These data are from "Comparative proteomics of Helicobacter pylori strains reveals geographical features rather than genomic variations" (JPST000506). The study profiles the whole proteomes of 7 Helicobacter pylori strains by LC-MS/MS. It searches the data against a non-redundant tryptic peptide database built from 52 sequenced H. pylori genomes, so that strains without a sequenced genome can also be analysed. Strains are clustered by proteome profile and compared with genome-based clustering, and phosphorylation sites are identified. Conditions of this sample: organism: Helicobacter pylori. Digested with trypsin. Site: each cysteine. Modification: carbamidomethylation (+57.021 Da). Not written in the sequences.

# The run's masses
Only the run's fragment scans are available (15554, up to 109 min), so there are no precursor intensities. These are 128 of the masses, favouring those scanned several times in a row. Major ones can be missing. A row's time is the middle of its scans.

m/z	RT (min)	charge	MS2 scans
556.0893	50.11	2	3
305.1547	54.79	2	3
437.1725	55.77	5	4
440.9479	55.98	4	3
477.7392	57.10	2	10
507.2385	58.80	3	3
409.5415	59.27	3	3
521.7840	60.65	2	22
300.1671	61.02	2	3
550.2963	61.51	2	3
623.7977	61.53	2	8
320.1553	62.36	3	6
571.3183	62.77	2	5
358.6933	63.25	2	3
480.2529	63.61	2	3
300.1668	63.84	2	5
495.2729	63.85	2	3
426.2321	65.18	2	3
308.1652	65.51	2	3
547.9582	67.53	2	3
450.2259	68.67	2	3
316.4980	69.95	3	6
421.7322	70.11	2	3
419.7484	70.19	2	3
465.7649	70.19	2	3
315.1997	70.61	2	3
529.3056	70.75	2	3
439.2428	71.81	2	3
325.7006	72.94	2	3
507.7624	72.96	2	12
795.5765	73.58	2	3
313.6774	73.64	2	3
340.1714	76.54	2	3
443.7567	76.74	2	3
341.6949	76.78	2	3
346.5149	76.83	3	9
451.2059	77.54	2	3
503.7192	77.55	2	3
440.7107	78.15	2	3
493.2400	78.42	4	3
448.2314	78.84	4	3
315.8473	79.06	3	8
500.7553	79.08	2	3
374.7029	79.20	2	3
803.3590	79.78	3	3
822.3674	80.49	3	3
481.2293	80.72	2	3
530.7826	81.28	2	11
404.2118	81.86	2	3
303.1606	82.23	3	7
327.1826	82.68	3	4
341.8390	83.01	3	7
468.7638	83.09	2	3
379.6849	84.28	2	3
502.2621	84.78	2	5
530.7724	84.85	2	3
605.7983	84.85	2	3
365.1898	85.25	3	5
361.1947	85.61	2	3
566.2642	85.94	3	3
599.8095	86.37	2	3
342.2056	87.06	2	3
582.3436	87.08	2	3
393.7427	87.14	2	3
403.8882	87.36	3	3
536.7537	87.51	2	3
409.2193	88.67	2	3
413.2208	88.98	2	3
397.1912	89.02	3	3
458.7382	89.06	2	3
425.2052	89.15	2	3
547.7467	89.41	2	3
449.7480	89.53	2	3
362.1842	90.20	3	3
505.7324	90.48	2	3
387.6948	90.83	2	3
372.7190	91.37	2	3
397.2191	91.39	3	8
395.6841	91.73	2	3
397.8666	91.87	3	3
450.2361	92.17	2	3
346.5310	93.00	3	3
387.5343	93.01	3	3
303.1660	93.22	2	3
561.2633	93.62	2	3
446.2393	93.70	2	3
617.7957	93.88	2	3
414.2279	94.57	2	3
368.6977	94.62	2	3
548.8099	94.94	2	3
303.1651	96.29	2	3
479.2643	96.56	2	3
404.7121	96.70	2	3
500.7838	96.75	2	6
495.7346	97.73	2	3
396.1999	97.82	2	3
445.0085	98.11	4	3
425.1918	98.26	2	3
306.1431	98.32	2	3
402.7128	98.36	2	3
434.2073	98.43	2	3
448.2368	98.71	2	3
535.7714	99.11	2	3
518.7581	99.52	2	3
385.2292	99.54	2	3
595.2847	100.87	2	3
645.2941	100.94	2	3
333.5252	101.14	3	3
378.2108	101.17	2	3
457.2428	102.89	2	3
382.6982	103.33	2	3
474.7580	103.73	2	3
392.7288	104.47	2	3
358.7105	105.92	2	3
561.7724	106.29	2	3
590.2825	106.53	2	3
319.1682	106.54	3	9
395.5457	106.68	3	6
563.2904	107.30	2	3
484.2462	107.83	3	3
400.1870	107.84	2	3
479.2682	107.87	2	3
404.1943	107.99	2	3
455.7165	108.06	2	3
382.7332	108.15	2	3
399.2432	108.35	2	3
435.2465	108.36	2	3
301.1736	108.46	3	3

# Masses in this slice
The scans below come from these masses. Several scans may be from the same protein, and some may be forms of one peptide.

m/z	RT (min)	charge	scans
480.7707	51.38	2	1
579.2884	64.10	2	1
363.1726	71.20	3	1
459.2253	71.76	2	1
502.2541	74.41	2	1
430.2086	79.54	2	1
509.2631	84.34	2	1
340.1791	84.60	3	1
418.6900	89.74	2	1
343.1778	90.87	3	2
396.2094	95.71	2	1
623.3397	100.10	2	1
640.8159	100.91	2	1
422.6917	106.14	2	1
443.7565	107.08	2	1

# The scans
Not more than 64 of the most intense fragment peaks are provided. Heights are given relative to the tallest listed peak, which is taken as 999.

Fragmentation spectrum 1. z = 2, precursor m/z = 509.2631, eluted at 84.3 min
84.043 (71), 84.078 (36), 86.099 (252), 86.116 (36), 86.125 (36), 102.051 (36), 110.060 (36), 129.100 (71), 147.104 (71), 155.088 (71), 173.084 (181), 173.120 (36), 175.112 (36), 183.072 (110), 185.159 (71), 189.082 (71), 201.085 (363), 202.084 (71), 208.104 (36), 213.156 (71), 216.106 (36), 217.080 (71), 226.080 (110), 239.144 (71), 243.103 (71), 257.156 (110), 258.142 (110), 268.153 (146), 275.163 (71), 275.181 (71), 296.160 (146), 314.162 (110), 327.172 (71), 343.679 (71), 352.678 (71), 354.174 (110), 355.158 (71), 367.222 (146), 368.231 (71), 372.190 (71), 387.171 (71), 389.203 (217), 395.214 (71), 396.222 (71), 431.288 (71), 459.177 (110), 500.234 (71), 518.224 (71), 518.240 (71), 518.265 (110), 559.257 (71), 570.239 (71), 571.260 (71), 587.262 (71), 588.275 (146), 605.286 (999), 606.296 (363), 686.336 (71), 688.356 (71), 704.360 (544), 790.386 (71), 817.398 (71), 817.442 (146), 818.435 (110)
Fragment matches: y(2) = 275.163; y(3) = 389.203; y(4) = 518.265; y(5) = 605.286; y(6) = 704.360; y(6)^2 = 352.678; y(7) = 817.442; b(2) = 201.085; b(3) = 314.162; y(1)-H2O = 129.100; y(2)-H2O = 257.156; y(2)-NH3 = 258.142; y(3)-NH3 = 372.190; y(4)-H2O = 500.234; y(5)-H2O = 587.262; y(5)-NH3 = 588.275; y(6)-H2O = 686.336; y(6)-H2O^2 = 343.679; b(2)-H2O = 183.072; b(3)-H2O = 296.160; b(4)-H2O = 395.214; a(1) = 102.051; a(2) = 173.084; internal IV-CO = 185.159; internal SE-CO = 189.082; internal IV = 213.156; internal SE = 217.080; internal NQ = 243.103; internal SENQ = 459.177; imm E-H2O = 84.043; imm K-NH3 = 84.078; imm L/I = 86.099; b(2) 13C = 202.084; y(5) 13C = 606.296; y(7) 13C = 818.435
Candidate peptides:
  EAIVSENQK	99%

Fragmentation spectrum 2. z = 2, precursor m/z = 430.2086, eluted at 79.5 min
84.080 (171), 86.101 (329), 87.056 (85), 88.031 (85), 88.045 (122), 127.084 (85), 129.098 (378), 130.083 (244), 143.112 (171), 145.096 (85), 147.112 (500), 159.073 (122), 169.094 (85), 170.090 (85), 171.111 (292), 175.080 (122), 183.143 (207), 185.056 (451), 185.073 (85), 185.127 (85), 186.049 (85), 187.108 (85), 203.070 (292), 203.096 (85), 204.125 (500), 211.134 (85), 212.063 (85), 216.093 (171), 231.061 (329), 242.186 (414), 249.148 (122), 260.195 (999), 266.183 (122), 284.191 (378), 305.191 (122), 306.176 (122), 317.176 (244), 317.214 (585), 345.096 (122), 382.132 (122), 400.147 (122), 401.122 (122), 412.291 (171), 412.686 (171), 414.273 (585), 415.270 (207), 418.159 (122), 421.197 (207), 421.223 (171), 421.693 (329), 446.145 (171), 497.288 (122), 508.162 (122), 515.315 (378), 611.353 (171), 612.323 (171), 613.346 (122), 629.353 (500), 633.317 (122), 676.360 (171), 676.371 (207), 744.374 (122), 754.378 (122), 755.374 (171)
Fragment matches: y(1) = 147.112; y(2) = 204.125; y(3) = 317.214; y(4) = 414.273; y(5) = 515.315; y(6) = 629.353; y(7) = 744.374; b(2) = 231.061; b(3) = 345.096; b(4) = 446.145; y(1)-H2O = 129.098; y(1)-NH3 = 130.083; y(2)-NH3 = 187.108; y(5)-H2O = 497.288; y(5)-H2O^2 = 249.148; y(6)-H2O = 611.353; y(6)-NH3 = 612.323; y(6)-H2O^2 = 306.176; a(2) = 203.070; precursor-H2O^2 = 421.197; precursor-NH3^2 = 421.693; imm K-NH3 = 84.080; imm N = 87.056; y(4) 13C = 415.270
Candidate peptides:
  DDNTPIGK	99%

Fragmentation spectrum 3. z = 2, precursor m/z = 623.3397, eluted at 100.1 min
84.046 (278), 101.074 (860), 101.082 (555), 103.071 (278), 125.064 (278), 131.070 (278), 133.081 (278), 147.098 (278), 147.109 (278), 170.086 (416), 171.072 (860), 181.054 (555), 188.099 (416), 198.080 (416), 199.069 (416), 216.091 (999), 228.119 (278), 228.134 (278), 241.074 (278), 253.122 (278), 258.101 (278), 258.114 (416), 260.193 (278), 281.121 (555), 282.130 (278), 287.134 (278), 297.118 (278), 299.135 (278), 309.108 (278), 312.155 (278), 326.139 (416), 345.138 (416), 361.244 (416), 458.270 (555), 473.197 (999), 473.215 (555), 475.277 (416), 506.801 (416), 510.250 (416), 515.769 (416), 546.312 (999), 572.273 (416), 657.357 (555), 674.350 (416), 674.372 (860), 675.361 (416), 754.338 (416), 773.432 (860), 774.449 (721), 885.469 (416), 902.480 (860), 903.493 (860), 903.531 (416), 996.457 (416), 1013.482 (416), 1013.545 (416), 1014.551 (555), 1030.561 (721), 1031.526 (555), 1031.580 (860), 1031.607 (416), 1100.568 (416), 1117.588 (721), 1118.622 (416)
Fragment matches: y(1) = 147.109; y(3) = 361.244; y(5) = 546.312; y(6) = 674.372; y(8) = 902.480; y(9) = 1030.561; y(9)^2 = 515.769; b(5) = 572.273; b(8) = 885.469; y(6)-NH3 = 657.357; y(9)-NH3 = 1013.545; y(8) 13C = 903.493; y(9) 13C = 1031.580
Candidate peptides:
  SKQDIQNALTK	75%

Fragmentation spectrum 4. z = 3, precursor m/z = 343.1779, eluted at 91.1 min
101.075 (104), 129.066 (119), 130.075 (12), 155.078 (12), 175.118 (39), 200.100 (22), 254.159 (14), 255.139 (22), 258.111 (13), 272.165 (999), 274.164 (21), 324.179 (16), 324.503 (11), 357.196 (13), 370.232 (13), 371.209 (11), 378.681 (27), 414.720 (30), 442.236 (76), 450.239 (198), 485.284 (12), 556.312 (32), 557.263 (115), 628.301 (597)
Fragment matches: y(1) = 175.118; y(2) = 272.165; y(6)^2 = 357.196; y(7)^2 = 414.720; y(8)^2 = 450.239; b(2) = 129.066; b(3) = 200.100; b(8)^2 = 378.681; y(2)-H2O = 254.159; y(2)-NH3 = 255.139; a(2) = 101.075; internal AAD = 258.111; internal DAVR = 442.236
Candidate peptides:
  GAADAVRDPR	80%

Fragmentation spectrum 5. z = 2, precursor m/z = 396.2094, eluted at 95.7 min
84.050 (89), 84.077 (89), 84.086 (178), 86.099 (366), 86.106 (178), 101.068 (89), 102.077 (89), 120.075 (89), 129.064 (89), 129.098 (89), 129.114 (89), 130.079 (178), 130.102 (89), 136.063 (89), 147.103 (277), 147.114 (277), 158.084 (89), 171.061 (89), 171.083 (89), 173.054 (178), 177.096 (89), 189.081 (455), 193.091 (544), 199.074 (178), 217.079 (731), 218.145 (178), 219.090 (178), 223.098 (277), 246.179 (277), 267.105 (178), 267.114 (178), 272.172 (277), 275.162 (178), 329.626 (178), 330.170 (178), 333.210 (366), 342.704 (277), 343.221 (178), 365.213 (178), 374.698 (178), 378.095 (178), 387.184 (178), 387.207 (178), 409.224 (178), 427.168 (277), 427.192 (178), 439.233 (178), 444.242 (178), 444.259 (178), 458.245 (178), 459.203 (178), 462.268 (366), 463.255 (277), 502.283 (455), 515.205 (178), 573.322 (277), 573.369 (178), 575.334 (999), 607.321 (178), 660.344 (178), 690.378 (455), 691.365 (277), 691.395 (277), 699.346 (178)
Fragment matches: y(1) = 147.114; y(2) = 246.179; y(3) = 333.210; y(5) = 575.334; b(2) = 217.079; b(3) = 330.170; b(4) = 459.203; y(1)-H2O = 129.098; y(4)-H2O = 444.242; a(2) = 189.081; precursor-H2O^2 = 387.207; imm K-NH3 = 84.077
Candidate peptides:
  TDIESVK	80%
  SEIESVK	10%
More than one peptide fits the precursor and some of the fragments.

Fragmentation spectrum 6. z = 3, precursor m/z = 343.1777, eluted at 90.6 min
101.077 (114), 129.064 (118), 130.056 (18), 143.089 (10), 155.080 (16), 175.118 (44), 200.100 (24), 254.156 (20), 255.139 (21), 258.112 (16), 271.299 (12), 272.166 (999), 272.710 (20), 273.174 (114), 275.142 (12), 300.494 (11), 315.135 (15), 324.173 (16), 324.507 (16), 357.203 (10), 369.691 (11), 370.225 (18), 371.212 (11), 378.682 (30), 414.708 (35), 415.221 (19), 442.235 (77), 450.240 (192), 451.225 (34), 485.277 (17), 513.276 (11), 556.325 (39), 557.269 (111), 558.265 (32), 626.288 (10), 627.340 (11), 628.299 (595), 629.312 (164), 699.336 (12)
Fragment matches: y(1) = 175.118; y(2) = 272.166; y(8)^2 = 450.240; y(8)^3 = 300.494; y(2)-NH3 = 255.139; y(2) 13C = 273.174
Candidate peptides:
  QVGDNLEPR	70%
  GAADAVRDPR	15%
More than one peptide fits the precursor and some of the fragments.

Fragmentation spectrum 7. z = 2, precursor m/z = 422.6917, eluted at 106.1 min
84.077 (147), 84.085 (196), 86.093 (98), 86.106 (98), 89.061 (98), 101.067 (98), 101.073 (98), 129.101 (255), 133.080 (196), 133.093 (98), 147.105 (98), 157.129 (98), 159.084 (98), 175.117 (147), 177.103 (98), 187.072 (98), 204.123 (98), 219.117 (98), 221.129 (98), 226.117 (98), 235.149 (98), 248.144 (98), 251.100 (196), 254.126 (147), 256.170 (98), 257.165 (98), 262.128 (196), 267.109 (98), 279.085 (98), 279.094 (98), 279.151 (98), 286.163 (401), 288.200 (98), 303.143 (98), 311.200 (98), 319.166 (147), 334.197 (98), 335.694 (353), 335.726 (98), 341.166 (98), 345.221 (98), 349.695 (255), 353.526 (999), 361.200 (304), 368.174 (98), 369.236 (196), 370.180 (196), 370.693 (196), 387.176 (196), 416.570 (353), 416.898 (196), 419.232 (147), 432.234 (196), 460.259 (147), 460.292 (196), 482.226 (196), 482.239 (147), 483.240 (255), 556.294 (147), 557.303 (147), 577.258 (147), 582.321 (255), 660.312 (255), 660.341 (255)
Fragment matches: none
Candidate peptides: not identified

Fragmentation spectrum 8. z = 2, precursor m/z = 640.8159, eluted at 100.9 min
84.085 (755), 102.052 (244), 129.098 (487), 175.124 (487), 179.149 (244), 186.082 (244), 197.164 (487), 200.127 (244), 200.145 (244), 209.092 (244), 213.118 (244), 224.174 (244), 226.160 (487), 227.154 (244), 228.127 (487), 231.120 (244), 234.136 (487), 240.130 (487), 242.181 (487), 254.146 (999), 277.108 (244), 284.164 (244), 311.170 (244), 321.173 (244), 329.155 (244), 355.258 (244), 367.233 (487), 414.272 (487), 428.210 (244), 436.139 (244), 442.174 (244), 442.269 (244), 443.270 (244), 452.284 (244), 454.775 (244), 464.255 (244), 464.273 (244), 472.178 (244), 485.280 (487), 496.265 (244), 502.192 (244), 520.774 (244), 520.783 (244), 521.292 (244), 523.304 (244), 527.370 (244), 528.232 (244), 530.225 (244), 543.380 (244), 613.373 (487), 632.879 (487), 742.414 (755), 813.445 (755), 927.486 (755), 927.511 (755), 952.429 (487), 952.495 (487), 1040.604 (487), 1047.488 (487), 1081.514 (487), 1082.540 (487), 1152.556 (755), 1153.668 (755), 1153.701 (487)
Fragment matches: y(2) = 234.136; y(3) = 321.173; y(8) = 952.495; y(9) = 1081.514; y(10) = 1152.556; b(2) = 200.145; b(4) = 442.269; b(9) = 1047.488; b(3)-H2O = 311.170; a(4) = 414.272
Candidate peptides:
  KAEIFENQSSK	90%
Another precursor seems to contribute: KLINAEKPNVR, 2+, precursor 641.38. Ions: y(4) = 485.280; y(5) = 613.373; y(6) = 742.414; y(8) = 927.511; y(10) = 1153.668

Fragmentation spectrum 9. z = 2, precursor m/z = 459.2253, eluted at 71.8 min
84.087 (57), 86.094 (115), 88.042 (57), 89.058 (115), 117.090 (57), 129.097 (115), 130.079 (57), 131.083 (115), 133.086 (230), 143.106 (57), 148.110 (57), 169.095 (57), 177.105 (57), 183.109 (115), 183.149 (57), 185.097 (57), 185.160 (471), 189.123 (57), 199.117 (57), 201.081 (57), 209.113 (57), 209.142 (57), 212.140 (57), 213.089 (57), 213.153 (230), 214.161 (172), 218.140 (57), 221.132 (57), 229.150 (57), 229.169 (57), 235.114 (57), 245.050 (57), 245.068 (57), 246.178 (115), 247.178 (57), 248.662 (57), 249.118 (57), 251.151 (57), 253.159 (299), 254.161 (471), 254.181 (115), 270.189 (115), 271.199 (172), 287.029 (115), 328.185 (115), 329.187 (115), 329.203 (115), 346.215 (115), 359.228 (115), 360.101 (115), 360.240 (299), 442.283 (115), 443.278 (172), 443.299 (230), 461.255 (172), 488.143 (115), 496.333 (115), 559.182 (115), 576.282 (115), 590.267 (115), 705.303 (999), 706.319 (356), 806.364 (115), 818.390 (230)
Fragment matches: y(3) = 346.215; y(5) = 590.267; y(6) = 705.303; y(7) = 818.390; b(2) = 213.153; b(3) = 328.185; y(3)-NH3 = 329.187; a(2) = 185.160; internal DED = 360.101; imm L/I = 86.094
Candidate peptides:
  VIDEDQAK	90%

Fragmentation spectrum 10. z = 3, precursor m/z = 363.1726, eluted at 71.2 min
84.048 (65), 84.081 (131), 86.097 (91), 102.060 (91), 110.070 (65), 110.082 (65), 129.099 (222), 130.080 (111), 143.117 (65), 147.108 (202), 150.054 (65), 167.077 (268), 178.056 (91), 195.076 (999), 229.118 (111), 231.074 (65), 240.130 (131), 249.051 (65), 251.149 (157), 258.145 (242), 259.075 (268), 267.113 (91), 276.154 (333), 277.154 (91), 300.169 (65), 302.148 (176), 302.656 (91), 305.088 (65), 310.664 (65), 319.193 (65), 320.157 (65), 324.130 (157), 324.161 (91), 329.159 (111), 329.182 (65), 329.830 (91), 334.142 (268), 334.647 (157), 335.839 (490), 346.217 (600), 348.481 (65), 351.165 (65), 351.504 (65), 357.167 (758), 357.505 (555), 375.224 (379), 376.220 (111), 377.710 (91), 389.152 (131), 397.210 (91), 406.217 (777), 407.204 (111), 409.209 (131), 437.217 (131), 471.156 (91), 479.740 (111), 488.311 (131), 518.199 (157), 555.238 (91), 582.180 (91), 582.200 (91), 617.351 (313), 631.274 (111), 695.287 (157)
Fragment matches: y(1) = 147.108; y(2) = 276.154; y(3) = 375.224; y(4) = 488.311; y(5) = 617.351; y(6)^2 = 377.710; y(7)^2 = 406.217; y(8)^2 = 479.740; y(8)^3 = 320.157; b(4) = 471.156; y(1)-H2O = 129.099; y(2)-H2O = 258.145; y(5)-H2O^2 = 300.169; y(7)-H2O^2 = 397.210; b(2)-H2O = 259.075; b(5)-H2O = 582.200; b(6)-H2O = 695.287; precursor-H2O^3 = 357.167; precursor-NH3^3 = 357.505; internal VE = 229.118; internal HE = 267.113; internal GHE = 324.130; internal GHEI = 437.217; imm K-NH3 = 84.081; imm L/I = 86.097; imm H = 110.070; y(2) 13C = 277.154
Candidate peptides:
  EM[Oxidation]GHEIVEK	99%

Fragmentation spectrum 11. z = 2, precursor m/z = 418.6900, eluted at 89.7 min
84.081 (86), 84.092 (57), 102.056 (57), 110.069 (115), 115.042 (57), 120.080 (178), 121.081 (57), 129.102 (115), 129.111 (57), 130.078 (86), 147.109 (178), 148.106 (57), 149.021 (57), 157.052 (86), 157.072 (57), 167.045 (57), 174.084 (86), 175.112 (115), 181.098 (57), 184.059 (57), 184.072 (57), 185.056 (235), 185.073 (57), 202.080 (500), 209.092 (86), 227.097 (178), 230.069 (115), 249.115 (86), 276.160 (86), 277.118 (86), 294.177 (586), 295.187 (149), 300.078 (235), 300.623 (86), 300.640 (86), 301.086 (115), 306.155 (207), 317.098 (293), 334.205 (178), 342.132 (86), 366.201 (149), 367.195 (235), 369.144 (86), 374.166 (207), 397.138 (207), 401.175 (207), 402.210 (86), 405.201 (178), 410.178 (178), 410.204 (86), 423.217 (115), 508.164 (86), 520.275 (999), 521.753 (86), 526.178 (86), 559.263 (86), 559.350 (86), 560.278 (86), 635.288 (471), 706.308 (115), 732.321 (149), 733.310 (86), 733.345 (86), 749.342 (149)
Fragment matches: y(1) = 147.109; y(2) = 294.177; y(3) = 423.217; y(4) = 520.275; y(5) = 635.288; y(6) = 749.342; b(2) = 202.080; b(3) = 317.098; y(1)-H2O = 129.102; y(3)-H2O = 405.201; y(6)-NH3 = 732.321; b(2)-H2O = 184.072; b(2)-NH3 = 185.056; b(3)-NH3 = 300.078; b(4)-NH3 = 397.138; b(5)-NH3 = 526.178; a(2) = 174.084; precursor-NH3^2 = 410.178; internal PE-H2O = 209.092; internal PE = 227.097; internal EF-CO = 249.115; internal EF = 277.118; internal PEF = 374.166; imm K-NH3 = 84.081; imm E = 102.056; imm F = 120.080
Candidate peptides:
  SNDPEFK	99%

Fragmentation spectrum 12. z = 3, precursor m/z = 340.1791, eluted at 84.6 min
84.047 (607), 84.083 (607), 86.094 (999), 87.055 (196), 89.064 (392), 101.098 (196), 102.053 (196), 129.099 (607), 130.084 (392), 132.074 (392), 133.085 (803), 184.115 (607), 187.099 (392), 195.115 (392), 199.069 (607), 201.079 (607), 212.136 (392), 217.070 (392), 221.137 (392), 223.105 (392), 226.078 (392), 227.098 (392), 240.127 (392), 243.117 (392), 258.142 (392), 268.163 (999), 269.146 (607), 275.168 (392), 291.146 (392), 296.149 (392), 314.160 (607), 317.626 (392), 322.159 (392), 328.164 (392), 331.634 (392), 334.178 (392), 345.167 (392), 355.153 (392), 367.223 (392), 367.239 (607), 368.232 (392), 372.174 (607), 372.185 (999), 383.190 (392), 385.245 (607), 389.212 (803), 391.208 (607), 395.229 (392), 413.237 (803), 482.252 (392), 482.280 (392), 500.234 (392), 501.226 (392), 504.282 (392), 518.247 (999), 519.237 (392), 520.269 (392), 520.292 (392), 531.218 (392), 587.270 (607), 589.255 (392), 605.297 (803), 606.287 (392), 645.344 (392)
Fragment matches: y(2) = 275.168; y(3) = 389.212; y(3)^2 = 195.115; y(4) = 518.247; y(5) = 605.297; b(2) = 201.079; b(3) = 314.160; b(4) = 413.237; y(1)-H2O = 129.099; y(1)-NH3 = 130.084; y(2)-NH3 = 258.142; y(3)-NH3 = 372.185; y(4)-H2O = 500.234; y(4)-NH3 = 501.226; y(5)-H2O = 587.270; b(3)-H2O = 296.149; b(4)-H2O = 395.229; b(5)-H2O = 482.252; a(1) = 102.053; a(4) = 385.245; precursor-NH3^3 = 334.178; imm L/I = 86.094; imm N = 87.055
Candidate peptides:
  EAIVSENQK picked at isotope +1	99%

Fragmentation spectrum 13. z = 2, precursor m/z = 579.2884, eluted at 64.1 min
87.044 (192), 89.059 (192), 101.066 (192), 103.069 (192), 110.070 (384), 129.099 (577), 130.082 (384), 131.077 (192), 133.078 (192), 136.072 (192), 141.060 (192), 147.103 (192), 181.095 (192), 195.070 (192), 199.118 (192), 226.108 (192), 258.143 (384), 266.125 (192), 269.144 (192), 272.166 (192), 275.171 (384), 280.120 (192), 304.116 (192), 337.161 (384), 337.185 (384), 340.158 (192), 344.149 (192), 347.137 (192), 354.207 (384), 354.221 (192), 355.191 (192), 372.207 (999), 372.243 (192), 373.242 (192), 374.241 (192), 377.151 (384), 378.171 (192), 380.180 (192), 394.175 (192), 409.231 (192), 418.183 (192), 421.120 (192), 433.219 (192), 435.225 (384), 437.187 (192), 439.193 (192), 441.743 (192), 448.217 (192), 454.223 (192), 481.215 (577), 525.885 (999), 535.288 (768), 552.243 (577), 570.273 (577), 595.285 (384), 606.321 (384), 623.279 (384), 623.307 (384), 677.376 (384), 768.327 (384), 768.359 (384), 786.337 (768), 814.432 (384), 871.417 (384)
Fragment matches: y(2) = 275.171; y(4) = 535.288; y(5) = 606.321; y(6) = 677.376; y(7) = 814.432; y(8) = 871.417; b(4) = 344.149; b(5) = 481.215; b(6) = 552.243; b(7) = 623.279; b(8) = 786.337; y(1)-H2O = 129.099; y(1)-NH3 = 130.082; y(2)-NH3 = 258.143; y(3)-H2O = 354.207; y(3)-NH3 = 355.191; b(2)-H2O = 141.060; b(8)-H2O = 768.327; a(2) = 131.077; a(7) = 595.285; precursor-H2O^2 = 570.273; internal GHA = 266.125; internal GHAA = 337.161; internal QGHA = 394.175; imm H = 110.070; imm Y = 136.072
Candidate peptides:
  GTQGHAAYPQK	99%

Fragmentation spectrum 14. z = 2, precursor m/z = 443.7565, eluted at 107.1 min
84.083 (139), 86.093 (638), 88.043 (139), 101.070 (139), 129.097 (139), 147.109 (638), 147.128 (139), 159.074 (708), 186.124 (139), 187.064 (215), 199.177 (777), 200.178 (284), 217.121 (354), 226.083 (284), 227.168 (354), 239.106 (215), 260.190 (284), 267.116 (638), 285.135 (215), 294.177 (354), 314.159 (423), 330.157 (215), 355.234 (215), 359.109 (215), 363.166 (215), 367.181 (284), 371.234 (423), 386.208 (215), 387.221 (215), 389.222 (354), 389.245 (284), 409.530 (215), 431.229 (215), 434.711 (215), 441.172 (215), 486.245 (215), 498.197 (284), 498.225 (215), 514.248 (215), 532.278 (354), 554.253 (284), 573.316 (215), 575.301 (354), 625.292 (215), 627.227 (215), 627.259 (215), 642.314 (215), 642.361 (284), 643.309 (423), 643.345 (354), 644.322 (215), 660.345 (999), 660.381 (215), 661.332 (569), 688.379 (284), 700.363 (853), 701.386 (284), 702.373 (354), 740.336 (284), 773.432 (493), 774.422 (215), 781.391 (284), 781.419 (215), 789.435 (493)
Fragment matches: y(1) = 147.109; y(2) = 294.177; y(3) = 431.229; y(4) = 532.278; y(5) = 660.345; y(6) = 773.432; y(6)^2 = 387.221; b(2) = 227.168; b(3) = 355.234; y(1)-H2O = 129.097; y(5)-H2O = 642.314; y(5)-NH3 = 643.309; b(5)-H2O = 575.301; a(2) = 199.177; imm L/I = 86.093; imm Q = 101.070; a(2) 13C = 200.178; y(5)-NH3 13C = 644.322
Candidate peptides:
  IIQTHFK	95%

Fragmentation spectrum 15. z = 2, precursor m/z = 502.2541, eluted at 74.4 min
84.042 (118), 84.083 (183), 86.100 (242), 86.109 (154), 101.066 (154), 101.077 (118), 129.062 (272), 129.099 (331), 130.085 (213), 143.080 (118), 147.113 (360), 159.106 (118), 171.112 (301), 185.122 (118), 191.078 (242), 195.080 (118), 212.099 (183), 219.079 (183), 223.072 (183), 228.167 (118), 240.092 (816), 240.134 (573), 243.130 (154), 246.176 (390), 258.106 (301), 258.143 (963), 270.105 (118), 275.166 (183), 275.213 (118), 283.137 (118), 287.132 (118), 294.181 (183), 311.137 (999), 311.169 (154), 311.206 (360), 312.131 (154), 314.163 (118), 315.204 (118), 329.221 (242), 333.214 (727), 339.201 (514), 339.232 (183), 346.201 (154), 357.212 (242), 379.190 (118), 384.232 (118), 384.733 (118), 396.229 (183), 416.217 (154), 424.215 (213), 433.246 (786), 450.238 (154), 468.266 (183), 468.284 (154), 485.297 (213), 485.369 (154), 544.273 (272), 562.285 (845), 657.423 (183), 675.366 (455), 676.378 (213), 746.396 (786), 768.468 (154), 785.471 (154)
Fragment matches: y(1) = 147.113; y(2) = 275.166; y(3) = 346.201; y(4) = 433.246; y(5) = 562.285; y(6) = 675.366; y(7) = 746.396; b(2) = 258.106; y(1)-H2O = 129.099; y(1)-NH3 = 130.085; y(2)-NH3 = 258.143; y(4)-NH3 = 416.217; y(5)-H2O = 544.273; b(2)-H2O = 240.092; b(3)-H2O = 311.137; b(3)-NH3 = 312.131; b(4)-H2O = 424.215; internal LE = 243.130; internal SAQ = 287.132; imm E-H2O = 84.042; y(6) 13C = 676.378
Candidate peptides:
  EQALESAQK	99%

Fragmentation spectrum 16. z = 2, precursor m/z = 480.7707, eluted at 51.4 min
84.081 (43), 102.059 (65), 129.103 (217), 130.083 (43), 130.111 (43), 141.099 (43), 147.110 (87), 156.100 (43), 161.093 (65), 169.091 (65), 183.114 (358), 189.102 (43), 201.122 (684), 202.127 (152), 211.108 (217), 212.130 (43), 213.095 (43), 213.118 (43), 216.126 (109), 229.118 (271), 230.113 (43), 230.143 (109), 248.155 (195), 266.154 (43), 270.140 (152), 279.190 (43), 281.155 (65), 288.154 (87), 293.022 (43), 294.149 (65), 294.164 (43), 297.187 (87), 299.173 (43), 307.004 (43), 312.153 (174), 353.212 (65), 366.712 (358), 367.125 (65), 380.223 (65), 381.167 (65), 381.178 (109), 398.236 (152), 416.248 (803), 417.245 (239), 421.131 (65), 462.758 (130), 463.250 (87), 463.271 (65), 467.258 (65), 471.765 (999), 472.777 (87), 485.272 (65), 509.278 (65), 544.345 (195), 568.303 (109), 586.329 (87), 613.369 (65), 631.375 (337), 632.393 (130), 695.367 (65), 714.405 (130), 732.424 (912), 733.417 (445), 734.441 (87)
Fragment matches: y(1) = 147.110; y(2) = 248.155; y(4) = 416.248; y(5) = 544.345; y(6) = 631.375; y(7) = 732.424; y(7)^2 = 366.712; b(2) = 229.118; y(1)-H2O = 129.103; y(1)-NH3 = 130.083; y(2)-H2O = 230.143; y(4)-H2O = 398.236; y(6)-H2O = 613.369; y(7)-H2O = 714.405; b(2)-H2O = 211.108; b(3)-H2O = 312.153; b(7)-H2O = 695.367; a(2) = 201.122; precursor-H2O^2 = 471.765; internal PAT = 270.140; internal VTS = 288.154; internal KPA = 297.187; imm K-NH3 = 84.081; a(2) 13C = 202.127; y(4) 13C = 417.245; y(7) 13C = 733.417
Candidate peptides:
  EVTSKPATK	99%

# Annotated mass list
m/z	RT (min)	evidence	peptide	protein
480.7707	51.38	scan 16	EVTSKPATK	a variant or close relative of ureB
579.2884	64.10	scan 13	GTQGHAAYPQK	a variant or close relative of dapE
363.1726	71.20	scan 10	EM[Oxidation]GHEIVEK	gatA
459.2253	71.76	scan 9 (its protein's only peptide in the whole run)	VIDEDQAK	a variant or close relative of kdsB (rests on one peptide)
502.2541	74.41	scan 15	EQALESAQK	dnaB
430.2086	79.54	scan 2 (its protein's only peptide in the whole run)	DDNTPIGK	PBP1 (rests on one peptide)
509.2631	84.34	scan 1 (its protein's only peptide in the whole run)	EAIVSENQK	csrA (rests on one peptide)
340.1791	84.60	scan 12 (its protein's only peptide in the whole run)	EAIVSENQK picked at isotope +1	csrA (rests on one peptide)
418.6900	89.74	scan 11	SNDPEFK	Flagellar hook protein FlgE (A0ABD7CCG7)
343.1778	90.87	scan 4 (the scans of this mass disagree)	GAADAVRDPR (uncertain)	a variant or close relative of katA, if the peptide is right
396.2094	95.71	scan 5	TDIESVK (uncertain)	NAD(P)/FAD-dependent oxidoreductase (A0AAW8XE08), if the peptide is right
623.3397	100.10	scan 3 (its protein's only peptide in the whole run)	SKQDIQNALTK (uncertain)	DUF3519 domain-containing protein (A0ABD4B5N7), if the peptide is right (rests on one peptide)
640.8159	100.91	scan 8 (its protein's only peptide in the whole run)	KAEIFENQSSK	Flagellar basal body rod protein FlgB (A0A6F8EMX9) (rests on one peptide)
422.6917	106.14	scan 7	no label	-
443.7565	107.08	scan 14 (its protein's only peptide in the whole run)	IIQTHFK	Potassium transporter TrkA (A0A7K1NZ18) (rests on one peptide)